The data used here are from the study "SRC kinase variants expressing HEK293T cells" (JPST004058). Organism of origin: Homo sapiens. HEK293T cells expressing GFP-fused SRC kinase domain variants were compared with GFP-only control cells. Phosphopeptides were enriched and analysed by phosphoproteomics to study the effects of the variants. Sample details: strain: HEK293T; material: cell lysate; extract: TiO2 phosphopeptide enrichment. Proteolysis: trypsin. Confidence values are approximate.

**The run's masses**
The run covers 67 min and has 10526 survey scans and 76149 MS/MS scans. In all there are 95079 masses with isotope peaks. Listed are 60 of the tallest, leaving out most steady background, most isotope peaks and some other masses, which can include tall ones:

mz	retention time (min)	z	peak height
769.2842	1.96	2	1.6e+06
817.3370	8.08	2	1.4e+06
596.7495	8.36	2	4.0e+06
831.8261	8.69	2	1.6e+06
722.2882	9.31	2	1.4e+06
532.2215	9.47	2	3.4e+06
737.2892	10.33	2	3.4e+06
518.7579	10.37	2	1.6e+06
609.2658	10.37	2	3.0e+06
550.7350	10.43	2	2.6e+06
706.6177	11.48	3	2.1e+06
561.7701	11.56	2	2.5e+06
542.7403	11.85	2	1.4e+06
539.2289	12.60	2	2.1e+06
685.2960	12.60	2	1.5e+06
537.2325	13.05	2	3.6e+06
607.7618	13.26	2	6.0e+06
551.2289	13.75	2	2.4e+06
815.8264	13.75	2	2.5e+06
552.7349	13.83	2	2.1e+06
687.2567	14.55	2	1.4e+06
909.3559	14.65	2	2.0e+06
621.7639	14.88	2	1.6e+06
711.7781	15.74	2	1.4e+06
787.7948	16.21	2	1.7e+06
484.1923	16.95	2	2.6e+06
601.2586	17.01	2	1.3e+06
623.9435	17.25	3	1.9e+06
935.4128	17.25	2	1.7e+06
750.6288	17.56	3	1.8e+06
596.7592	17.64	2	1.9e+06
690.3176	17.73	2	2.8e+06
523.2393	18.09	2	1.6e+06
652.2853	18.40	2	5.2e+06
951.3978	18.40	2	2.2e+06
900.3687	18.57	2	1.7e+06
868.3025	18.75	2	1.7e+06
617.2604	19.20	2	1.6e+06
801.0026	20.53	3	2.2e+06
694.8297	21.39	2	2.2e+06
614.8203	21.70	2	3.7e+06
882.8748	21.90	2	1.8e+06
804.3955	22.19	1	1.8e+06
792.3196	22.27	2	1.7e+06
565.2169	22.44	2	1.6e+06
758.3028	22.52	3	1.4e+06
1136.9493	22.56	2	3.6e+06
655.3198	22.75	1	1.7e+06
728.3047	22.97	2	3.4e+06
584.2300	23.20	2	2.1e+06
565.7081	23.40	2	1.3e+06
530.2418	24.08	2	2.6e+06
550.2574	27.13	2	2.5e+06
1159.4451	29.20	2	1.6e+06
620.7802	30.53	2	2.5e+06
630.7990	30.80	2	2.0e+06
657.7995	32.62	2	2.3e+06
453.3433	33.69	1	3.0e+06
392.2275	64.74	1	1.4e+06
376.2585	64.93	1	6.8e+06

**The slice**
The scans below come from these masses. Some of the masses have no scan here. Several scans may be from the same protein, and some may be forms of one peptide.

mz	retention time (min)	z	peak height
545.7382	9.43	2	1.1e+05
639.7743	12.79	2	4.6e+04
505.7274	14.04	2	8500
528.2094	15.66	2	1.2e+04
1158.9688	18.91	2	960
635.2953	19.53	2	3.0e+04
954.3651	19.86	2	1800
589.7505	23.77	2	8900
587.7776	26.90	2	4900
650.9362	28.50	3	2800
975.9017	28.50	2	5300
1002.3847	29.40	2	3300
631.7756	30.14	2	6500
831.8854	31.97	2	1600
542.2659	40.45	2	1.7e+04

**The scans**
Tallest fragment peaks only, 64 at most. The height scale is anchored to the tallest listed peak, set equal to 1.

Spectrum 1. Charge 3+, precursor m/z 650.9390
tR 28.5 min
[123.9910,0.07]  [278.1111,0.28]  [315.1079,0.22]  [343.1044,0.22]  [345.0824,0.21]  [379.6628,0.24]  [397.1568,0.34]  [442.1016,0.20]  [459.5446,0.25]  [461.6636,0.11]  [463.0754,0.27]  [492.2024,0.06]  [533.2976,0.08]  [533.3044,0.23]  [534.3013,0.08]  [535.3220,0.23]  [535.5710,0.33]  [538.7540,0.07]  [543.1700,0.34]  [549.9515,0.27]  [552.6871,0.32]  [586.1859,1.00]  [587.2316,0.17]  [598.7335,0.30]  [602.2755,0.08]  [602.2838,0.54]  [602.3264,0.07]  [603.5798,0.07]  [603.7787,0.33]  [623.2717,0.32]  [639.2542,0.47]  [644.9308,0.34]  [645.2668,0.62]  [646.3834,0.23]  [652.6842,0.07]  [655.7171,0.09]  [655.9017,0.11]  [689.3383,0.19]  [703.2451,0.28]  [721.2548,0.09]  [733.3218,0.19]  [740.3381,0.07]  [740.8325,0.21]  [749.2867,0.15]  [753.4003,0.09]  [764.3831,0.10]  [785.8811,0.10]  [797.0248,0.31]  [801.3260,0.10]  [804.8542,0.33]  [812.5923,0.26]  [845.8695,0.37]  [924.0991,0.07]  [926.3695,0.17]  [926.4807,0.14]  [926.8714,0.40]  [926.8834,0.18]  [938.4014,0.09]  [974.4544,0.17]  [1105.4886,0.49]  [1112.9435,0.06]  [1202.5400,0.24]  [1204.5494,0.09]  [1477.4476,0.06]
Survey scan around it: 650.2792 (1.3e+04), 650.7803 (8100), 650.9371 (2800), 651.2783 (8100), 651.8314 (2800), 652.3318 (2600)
Peak labels:
315.11: a2
343.10: b2
533.30: y4
586.19: b4
644.93: parent-18^3
645.27: parent-17^3
646.38: y5
740.34: y11^2
804.85: y12^2
926.37: y13^2
1105.49: y8
1202.54: y9
Plausible peptides:
* VY(+79.97)ENYPTY(+79.97)DLTERK, probability 99%
Source protein: Protein DEK (DEK, P35659)

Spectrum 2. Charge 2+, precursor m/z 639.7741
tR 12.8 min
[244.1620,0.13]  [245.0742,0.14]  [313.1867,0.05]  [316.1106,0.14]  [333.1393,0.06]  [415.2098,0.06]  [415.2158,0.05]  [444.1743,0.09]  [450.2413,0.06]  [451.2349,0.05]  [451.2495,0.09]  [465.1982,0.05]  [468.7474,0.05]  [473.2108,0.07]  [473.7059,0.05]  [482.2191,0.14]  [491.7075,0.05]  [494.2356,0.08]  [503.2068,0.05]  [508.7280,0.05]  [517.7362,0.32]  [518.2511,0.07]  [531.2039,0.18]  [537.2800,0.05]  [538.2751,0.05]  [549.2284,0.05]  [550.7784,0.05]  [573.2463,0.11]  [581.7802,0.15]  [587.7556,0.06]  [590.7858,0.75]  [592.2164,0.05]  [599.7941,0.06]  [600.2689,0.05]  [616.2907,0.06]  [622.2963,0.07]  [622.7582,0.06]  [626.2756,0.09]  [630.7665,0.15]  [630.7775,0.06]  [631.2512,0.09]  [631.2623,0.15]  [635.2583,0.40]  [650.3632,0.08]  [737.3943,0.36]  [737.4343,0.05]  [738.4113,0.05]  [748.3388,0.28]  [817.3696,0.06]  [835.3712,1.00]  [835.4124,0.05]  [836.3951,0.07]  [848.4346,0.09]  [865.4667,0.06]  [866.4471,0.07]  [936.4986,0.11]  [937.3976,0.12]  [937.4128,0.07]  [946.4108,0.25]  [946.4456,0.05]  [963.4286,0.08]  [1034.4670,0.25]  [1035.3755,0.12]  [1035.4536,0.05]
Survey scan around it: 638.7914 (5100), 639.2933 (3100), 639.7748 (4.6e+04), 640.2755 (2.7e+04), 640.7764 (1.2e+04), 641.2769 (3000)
Peak labels:
244.16: y2
245.07: b2
313.19: y3-98
316.11: b3
444.17: b4
450.24: y4-98
468.75: y9-98^2
473.21: y8-18^2
473.71: y8-17^2
482.22: y8^2
503.21: a5
508.73: y9-18^2
517.74: y9^2
531.20: b5
537.28: y5-98
573.25: y10-18^2
590.79: parent-98^2
626.28: b6-18
630.77: parent-18^2
631.26: parent-17^2
635.26: y5
650.36: y6-98
737.39: y7-98
748.34: y6
835.37: y7
937.40: b9-98
946.41: y8-17
963.43: y8
1034.47: y9
1035.38: b9
Plausible peptides:
* DEAQSLSHS(+79.97)PK, probability 95%
Source protein: PDZ domain-containing protein 8 (PDZD8, Q8NEN9)

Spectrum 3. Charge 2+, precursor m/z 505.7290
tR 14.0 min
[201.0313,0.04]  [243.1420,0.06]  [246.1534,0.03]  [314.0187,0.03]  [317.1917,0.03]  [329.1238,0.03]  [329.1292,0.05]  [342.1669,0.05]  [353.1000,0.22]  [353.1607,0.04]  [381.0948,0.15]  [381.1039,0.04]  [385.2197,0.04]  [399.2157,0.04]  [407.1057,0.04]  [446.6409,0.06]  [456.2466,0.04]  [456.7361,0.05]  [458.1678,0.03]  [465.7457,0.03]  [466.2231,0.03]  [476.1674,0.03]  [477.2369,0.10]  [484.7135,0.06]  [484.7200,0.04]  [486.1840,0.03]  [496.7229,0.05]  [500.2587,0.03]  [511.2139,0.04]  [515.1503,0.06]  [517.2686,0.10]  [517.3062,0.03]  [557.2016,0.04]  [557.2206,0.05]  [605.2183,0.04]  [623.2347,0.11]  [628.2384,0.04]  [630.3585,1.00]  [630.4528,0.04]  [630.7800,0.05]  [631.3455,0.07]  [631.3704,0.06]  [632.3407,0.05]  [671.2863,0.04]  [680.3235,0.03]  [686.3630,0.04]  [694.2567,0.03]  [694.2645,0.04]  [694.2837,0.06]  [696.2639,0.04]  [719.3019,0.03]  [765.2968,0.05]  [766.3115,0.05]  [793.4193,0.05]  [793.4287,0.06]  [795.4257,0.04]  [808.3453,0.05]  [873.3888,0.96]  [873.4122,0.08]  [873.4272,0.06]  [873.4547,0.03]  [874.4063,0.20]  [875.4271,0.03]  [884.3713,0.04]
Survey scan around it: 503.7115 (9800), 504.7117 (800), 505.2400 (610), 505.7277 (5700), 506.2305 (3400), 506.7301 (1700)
Peak labels:
246.15: y2
317.19: y3
353.10: a2
381.09: b2
456.74: parent-98^2
476.17: b3-18
496.72: parent-18^2
517.27: y5
557.20: internal Y(+79.97)LEA
605.22: b4-18
623.23: b4
630.36: y6
694.26: b5
765.30: b6
873.39: y7
Plausible peptides:
* HY(+79.97)LEAAAR, probability 99%
Source protein: UPF0711 protein C18orf21 (C18orf21, Q32NC0)

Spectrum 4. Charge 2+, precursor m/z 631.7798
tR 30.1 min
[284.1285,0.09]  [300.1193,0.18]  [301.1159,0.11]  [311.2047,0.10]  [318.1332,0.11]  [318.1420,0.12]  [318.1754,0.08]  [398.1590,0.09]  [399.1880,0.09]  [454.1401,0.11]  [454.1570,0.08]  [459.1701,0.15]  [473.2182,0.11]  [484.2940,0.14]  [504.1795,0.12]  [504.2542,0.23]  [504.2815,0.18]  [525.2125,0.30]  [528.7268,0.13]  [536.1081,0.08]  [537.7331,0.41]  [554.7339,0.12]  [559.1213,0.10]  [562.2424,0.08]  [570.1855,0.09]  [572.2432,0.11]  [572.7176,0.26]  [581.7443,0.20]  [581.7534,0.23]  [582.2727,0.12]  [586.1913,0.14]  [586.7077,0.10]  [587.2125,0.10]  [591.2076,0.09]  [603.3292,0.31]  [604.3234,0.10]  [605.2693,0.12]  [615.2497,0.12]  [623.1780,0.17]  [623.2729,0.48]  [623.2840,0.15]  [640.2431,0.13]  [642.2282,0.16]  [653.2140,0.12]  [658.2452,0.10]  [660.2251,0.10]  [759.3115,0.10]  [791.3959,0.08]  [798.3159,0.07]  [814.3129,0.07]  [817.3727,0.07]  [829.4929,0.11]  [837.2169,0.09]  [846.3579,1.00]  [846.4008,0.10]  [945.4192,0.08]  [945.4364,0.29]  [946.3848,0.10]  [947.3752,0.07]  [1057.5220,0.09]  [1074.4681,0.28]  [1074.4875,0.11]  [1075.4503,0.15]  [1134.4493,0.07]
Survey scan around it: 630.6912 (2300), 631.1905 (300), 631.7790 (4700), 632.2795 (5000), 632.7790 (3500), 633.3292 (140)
Peak labels:
300.12: b3-18
318.13: b3
318.18: y4
399.19: b4-18
473.22: y8^2
504.25: y5
528.73: y9-18^2
537.73: y9^2
572.24: y10-18^2
603.33: y6
623.27: parent-17^2
642.23: b5-18
660.23: b5
846.36: y7
945.42: y8
1074.47: y9
Plausible peptides:
* TSEVY(+79.97)VWGGGK, probability 99%
Source protein: Serine/threonine-protein kinase Nek9 (NEK9, Q8TD19)

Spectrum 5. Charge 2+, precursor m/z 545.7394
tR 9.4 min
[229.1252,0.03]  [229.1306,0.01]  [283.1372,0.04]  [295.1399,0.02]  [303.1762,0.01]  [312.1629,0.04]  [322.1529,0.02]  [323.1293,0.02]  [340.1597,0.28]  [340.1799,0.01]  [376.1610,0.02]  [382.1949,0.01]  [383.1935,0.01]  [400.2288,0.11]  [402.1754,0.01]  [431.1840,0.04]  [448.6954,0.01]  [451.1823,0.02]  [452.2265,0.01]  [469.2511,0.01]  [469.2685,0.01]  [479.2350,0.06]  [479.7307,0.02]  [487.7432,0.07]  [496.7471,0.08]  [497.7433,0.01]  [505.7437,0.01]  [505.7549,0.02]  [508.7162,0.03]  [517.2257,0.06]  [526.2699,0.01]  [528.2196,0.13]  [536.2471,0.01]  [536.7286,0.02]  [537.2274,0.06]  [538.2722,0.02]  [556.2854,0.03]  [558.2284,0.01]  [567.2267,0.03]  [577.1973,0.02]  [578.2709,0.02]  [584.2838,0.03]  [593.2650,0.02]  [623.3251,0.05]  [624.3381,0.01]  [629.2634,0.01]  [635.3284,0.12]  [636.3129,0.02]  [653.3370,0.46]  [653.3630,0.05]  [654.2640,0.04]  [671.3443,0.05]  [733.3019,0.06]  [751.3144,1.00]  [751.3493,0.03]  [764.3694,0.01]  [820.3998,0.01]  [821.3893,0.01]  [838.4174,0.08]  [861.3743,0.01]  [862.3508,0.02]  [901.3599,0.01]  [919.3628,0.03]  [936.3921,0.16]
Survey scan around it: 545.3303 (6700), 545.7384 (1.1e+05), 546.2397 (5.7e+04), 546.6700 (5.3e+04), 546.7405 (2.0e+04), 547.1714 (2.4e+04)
Peak labels:
283.14: internal PGQ
303.18: y2
322.15: b4-18
323.13: b4-17
340.16: b4
376.16: y6^2
400.23: y3
431.18: y7-18^2
469.25: y4-98
496.75: parent-98^2
508.72: y9-17^2
517.23: y9^2
536.73: parent-18^2
537.23: parent-17^2
556.29: y5-98
567.23: y4
577.20: internal PSS(+79.97)PQ
593.27: b7-98
653.34: y6-98
654.26: y5
733.30: y6-18
751.31: y6
838.42: y8-98
862.35: y7-17
919.36: y8-17
936.39: y8
Plausible peptides:
* GPGQPSS(+79.97)PQR, probability 99%
Source protein: CD2 antigen cytoplasmic tail-binding protein 2 (CD2BP2, O95400)

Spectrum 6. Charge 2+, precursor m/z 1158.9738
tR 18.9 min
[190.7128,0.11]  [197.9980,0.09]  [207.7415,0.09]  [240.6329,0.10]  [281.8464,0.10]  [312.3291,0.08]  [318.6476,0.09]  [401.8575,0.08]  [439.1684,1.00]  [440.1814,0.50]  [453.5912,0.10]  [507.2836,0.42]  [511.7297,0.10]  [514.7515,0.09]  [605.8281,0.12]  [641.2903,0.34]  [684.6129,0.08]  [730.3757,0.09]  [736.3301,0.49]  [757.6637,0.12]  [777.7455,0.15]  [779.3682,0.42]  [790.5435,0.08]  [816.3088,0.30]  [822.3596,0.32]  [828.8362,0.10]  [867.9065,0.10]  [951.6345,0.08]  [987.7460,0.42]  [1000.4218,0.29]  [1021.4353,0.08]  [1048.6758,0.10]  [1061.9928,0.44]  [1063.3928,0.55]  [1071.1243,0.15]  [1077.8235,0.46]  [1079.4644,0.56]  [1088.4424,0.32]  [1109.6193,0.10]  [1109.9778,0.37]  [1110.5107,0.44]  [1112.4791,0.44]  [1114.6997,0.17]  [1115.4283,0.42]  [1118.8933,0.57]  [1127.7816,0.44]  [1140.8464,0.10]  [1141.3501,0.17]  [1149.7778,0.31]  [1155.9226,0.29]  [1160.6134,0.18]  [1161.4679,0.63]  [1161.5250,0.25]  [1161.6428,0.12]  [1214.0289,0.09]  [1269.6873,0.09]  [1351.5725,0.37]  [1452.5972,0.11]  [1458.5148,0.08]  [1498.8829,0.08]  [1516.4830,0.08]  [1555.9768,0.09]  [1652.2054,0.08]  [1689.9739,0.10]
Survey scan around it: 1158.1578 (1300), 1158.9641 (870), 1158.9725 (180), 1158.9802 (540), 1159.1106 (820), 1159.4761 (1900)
Peak labels:
439.17: y3
736.33: y6
1000.42: b11
1063.39: b20-17^2
1109.98: parent-98^2
Plausible peptides:
* AAGDGEATTPEERES(+79.97)PTVS(+79.97)PR, probability 55%
Source protein: Alpha-protein kinase 3 (ALPK3, Q96L96), if the peptide is right

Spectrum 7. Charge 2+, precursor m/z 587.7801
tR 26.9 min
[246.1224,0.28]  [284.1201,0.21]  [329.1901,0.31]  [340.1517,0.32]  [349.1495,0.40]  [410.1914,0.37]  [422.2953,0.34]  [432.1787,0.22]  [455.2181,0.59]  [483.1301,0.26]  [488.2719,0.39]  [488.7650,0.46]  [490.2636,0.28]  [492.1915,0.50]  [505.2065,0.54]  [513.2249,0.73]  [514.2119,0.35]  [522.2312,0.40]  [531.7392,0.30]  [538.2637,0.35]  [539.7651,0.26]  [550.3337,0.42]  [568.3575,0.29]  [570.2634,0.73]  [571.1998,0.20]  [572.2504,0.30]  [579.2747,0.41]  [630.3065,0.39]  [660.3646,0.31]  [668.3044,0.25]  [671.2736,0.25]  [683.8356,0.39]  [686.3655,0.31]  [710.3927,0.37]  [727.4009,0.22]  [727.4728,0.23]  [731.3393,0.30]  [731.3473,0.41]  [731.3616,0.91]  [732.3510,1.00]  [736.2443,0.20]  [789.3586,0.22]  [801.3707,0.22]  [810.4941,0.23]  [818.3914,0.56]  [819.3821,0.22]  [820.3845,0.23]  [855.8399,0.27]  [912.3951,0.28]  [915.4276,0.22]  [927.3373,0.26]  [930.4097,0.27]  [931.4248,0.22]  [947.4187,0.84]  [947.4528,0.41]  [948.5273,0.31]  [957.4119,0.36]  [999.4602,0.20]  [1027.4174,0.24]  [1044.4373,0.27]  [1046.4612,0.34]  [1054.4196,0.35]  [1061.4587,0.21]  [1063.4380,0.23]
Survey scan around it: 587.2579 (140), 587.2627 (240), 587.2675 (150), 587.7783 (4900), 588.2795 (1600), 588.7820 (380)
Peak labels:
340.15: b3-17
522.23: y8-18^2
579.27: parent-17^2
630.31: y4
731.35: y5
818.39: y6
930.41: y7-17
947.42: y7
1044.44: y8-17
1061.46: y8
Plausible peptides:
* LNESTY(+79.97)VLR, probability 99%
Source protein: 3'-5' exoribonuclease HELZ2 (HELZ2, Q9BYK8)

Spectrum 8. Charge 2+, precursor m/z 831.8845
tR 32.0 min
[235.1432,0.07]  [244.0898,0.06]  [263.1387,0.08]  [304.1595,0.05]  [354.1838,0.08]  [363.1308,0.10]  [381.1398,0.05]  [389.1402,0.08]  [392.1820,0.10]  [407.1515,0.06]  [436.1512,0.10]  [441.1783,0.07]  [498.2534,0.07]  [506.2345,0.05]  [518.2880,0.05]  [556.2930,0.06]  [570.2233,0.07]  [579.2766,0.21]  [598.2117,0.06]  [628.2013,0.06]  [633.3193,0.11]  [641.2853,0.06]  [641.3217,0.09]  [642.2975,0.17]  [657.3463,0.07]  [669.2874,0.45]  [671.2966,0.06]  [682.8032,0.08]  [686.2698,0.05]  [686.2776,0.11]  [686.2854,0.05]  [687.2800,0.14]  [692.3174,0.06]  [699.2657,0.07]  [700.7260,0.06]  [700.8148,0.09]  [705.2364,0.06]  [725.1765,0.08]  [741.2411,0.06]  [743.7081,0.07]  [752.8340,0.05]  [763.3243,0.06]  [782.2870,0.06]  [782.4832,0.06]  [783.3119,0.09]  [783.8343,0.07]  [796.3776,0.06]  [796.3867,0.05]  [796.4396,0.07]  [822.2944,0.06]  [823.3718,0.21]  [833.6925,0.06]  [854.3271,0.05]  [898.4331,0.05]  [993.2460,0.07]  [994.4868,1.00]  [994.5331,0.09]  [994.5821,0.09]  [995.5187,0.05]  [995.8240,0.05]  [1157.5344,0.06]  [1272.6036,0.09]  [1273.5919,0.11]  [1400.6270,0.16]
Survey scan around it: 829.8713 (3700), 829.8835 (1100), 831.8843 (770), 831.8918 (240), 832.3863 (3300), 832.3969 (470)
Peak labels:
235.14: a2
263.14: b2
304.16: y2
392.18: b3
506.23: b4
518.29: y4
579.28: y9^2
633.32: y5
669.29: b5
692.32: y11-17^2
700.81: y11^2
796.39: y6
823.37: parent-17^2
994.49: y8
1157.53: y9
1400.63: y11
Plausible peptides:
* VYENYPTYDLTER, probability 99%
Source protein: Protein DEK (DEK, P35659)

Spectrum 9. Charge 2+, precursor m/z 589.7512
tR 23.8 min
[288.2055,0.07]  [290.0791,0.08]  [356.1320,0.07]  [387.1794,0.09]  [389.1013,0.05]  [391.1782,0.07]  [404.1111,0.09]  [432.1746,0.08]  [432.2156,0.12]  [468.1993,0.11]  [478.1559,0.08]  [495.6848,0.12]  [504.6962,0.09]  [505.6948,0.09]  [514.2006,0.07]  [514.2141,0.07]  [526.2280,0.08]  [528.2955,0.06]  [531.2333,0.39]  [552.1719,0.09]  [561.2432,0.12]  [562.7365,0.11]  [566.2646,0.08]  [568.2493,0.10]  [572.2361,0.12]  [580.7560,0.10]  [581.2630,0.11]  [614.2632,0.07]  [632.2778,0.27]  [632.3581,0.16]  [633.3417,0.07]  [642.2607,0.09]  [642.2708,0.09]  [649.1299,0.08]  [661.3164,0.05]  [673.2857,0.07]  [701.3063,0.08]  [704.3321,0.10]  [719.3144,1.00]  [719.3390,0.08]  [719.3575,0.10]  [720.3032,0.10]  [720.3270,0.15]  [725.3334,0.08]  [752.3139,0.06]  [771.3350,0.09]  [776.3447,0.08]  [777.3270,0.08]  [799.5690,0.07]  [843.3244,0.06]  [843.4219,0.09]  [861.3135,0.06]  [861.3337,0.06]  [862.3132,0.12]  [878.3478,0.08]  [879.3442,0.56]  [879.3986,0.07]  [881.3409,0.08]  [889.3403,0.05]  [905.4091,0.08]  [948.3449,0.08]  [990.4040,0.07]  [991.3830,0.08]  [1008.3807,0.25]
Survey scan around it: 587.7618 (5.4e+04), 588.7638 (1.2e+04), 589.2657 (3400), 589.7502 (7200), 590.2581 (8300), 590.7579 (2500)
Peak labels:
290.08: internal EC(+57.02)
504.70: y7^2
514.20: y3-17
531.23: y3
561.24: y8^2
614.26: y4-18
632.28: y4
701.31: y5-18
719.31: y5
861.33: y6-18
862.31: y6-17
879.34: y6
1008.38: y7
Plausible peptides:
* GLEC(+57.02)STLY(+79.97)R, probability 99%
Source protein: Phosphatidylinositol 3-kinase regulatory subunit alpha (PIK3R1, P27986)

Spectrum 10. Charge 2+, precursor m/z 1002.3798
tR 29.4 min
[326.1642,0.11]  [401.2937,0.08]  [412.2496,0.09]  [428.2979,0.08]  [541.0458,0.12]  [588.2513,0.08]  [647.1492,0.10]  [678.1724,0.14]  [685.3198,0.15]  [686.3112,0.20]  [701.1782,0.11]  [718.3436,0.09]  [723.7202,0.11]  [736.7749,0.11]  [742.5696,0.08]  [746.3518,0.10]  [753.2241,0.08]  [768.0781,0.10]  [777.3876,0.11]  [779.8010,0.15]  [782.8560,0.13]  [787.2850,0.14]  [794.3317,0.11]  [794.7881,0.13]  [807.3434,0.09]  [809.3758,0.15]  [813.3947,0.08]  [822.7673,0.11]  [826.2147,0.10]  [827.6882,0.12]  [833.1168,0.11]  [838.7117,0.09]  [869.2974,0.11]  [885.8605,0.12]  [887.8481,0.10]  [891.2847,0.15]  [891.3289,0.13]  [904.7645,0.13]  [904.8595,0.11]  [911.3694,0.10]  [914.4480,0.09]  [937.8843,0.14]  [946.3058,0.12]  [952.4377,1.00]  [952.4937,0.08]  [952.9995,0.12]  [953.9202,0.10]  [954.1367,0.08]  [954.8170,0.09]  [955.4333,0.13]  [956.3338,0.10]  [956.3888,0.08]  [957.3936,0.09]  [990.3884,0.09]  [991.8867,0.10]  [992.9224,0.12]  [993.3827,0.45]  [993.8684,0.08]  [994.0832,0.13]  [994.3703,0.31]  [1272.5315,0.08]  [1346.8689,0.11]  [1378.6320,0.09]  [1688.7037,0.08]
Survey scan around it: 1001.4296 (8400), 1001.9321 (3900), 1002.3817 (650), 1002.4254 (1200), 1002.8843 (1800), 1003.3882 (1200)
Peak labels:
588.25: y4
685.32: y5
813.39: y6
887.85: y13^2
914.45: y7
993.38: parent-18^2
993.87: parent-17^2
1378.63: y10
Plausible peptides:
* NDNDS(+79.97)WDYTKPY(+79.97)LGR, probability 70%
* NDNDSWDY(+79.97)TKPY(+79.97)LGR, probability 15%
These differ only in where the modification sits.
Source protein: Heterogeneous nuclear ribonucleoprotein L-like (HNRNPLL, Q8WVV9)

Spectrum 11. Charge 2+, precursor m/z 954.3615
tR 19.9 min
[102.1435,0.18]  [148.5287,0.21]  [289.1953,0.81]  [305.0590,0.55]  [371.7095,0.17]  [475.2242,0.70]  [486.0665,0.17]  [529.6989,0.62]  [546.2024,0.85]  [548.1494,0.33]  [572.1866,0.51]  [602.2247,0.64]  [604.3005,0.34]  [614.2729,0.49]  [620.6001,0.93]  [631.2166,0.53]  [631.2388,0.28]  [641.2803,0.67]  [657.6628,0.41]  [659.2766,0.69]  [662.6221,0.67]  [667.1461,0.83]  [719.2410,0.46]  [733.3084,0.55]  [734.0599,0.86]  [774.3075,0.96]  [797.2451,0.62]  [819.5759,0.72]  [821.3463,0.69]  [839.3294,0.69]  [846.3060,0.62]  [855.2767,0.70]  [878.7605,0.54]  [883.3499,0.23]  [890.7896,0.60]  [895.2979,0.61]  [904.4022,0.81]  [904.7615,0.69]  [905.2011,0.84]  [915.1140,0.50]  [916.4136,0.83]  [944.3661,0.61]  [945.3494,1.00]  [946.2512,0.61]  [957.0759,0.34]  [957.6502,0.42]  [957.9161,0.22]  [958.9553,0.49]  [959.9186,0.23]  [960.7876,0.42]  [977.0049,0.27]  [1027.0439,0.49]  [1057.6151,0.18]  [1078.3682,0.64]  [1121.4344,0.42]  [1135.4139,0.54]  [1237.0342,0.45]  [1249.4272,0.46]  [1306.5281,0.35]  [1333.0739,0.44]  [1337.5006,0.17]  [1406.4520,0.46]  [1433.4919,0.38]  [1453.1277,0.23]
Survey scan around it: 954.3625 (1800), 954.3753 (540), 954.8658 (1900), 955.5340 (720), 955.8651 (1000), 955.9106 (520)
Peak labels:
475.22: y4
546.20: b5
641.28: b6-18
659.28: b6
733.31: y6
774.31: b7
945.35: parent-18^2
1249.43: y10
1433.49: b12
Plausible peptides:
* TEEGEIDY(+79.97)SAEEGENR, probability 85%
Source protein: Heterogeneous nuclear ribonucleoprotein L-like (HNRNPLL, Q8WVV9)

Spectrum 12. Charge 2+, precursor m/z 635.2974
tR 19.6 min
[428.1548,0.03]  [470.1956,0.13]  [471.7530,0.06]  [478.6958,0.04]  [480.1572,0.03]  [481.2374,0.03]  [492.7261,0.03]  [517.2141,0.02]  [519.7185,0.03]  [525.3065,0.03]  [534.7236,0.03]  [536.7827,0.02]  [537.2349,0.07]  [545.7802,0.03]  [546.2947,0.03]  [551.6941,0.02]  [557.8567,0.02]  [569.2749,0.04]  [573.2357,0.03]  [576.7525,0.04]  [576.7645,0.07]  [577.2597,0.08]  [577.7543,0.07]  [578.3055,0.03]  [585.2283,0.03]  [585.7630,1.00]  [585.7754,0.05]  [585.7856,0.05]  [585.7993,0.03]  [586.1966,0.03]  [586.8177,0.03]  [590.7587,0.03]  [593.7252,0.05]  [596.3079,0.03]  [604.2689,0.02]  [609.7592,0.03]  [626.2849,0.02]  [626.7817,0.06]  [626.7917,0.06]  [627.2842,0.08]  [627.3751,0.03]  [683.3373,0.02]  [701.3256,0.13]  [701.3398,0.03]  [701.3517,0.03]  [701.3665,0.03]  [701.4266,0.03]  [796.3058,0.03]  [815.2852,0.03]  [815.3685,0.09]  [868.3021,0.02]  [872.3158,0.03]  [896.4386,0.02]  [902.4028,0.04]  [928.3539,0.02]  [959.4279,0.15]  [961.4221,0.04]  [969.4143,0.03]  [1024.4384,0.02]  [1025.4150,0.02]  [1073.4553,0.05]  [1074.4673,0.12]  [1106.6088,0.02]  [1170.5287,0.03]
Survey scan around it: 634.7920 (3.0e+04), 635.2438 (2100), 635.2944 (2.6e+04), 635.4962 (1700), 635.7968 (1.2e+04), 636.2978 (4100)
Peak labels:
470.20: internal PNGSN
537.23: y9^2
569.27: b6
576.75: y10-18^2
577.26: y10-17^2
585.76: y10^2
604.27: y4
626.28: parent-18^2
626.78: parent-17^2
627.28: parent-17^2 isotope
701.33: y5
815.37: y6
902.40: y7
959.43: y8
1073.46: y9
1170.53: y10
Plausible peptides:
* VPNGSNPY(+79.97)TLK, probability 98%
Source protein: Heterogeneous nuclear ribonucleoprotein L-like (HNRNPLL, Q8WVV9)

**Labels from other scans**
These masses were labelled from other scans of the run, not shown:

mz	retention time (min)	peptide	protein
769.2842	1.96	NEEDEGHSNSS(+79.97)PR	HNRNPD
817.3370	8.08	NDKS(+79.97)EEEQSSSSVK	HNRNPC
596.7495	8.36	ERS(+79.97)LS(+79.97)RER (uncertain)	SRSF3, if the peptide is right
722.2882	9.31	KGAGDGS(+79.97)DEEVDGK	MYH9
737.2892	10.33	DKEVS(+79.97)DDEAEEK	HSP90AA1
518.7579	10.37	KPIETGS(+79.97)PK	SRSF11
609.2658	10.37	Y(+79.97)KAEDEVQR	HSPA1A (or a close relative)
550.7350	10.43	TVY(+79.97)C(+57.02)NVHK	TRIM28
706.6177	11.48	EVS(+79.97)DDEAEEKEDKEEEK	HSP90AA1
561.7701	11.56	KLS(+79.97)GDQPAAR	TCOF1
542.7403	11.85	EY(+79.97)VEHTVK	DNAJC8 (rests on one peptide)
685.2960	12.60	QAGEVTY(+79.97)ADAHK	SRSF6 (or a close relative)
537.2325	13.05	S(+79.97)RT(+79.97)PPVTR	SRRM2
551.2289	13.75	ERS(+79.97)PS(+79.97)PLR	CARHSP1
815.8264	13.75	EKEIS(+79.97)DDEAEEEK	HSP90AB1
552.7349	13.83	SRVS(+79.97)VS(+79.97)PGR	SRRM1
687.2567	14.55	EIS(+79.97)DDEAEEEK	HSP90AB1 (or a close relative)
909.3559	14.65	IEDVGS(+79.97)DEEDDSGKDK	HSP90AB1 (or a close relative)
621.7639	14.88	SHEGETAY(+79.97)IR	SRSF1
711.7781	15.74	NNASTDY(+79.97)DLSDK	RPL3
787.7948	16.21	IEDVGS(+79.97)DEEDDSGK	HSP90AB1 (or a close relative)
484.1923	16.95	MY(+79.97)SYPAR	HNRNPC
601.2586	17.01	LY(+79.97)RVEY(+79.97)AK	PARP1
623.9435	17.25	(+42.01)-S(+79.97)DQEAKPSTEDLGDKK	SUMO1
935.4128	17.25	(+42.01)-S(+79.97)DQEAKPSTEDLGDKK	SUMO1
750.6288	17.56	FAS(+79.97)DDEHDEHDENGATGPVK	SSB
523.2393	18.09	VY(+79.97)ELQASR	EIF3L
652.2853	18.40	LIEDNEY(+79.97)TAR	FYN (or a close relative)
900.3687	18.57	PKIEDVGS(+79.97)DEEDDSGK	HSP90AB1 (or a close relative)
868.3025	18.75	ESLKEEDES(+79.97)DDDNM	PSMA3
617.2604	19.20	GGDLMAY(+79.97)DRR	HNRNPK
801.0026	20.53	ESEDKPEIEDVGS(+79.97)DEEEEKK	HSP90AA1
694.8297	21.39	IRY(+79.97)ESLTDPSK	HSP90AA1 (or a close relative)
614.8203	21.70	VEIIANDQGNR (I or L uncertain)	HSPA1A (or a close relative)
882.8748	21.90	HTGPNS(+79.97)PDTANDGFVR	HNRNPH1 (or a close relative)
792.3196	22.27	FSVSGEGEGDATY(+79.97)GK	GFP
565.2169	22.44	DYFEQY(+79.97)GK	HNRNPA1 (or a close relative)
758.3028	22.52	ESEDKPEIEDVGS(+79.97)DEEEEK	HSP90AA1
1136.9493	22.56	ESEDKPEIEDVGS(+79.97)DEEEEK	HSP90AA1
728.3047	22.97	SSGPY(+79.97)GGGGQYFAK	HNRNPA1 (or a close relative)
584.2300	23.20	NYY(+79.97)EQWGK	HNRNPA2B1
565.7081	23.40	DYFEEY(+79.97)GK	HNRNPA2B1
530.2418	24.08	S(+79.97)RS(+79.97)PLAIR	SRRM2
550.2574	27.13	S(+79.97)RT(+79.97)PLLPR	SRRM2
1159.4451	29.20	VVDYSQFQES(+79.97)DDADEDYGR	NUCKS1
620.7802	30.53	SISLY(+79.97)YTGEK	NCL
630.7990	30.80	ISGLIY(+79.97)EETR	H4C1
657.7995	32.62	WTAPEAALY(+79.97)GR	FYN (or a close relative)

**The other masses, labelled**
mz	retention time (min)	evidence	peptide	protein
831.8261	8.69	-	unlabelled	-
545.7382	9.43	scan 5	GPGQPSS(+79.97)PQR	CD2BP2
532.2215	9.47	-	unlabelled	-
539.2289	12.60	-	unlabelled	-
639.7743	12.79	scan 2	DEAQSLSHS(+79.97)PK	PDZD8
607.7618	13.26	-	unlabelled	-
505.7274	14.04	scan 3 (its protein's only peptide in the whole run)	HY(+79.97)LEAAAR	C18orf21 (rests on one peptide)
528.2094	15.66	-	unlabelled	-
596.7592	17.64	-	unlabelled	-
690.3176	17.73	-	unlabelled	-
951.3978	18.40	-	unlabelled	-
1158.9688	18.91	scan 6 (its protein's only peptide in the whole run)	AAGDGEATTPEERES(+79.97)PTVS(+79.97)PR (uncertain)	ALPK3, if the peptide is right (rests on one peptide)
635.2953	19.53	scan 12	VPNGSNPY(+79.97)TLK	HNRNPLL
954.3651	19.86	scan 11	TEEGEIDY(+79.97)SAEEGENR	HNRNPLL
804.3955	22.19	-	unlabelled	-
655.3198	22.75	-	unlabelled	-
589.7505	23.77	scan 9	GLEC(+57.02)STLY(+79.97)R	PIK3R1
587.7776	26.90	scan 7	LNESTY(+79.97)VLR	HELZ2
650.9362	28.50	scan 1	VY(+79.97)ENYPTY(+79.97)DLTERK	DEK
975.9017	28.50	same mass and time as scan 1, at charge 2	VY(+79.97)ENYPTY(+79.97)DLTERK	DEK
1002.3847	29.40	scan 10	NDNDS(+79.97)WDYTKPY(+79.97)LGR (site uncertain)	HNRNPLL
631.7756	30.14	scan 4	TSEVY(+79.97)VWGGGK	NEK9
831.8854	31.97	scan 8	VYENYPTYDLTER	DEK
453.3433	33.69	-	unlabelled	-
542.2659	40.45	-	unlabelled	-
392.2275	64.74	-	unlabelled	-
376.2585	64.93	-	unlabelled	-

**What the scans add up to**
- Scans 1 and 8: 2 peptides of Protein DEK (DEK, P35659). These scans cover residues 350-363 of its 375 residues.
- Scans 10, 11 and 12: 3 peptides of Heterogeneous nuclear ribonucleoprotein L-like (HNRNPLL, Q8WVV9). These scans cover residues 27-42, 252-266 and 523-533 of its 542 residues.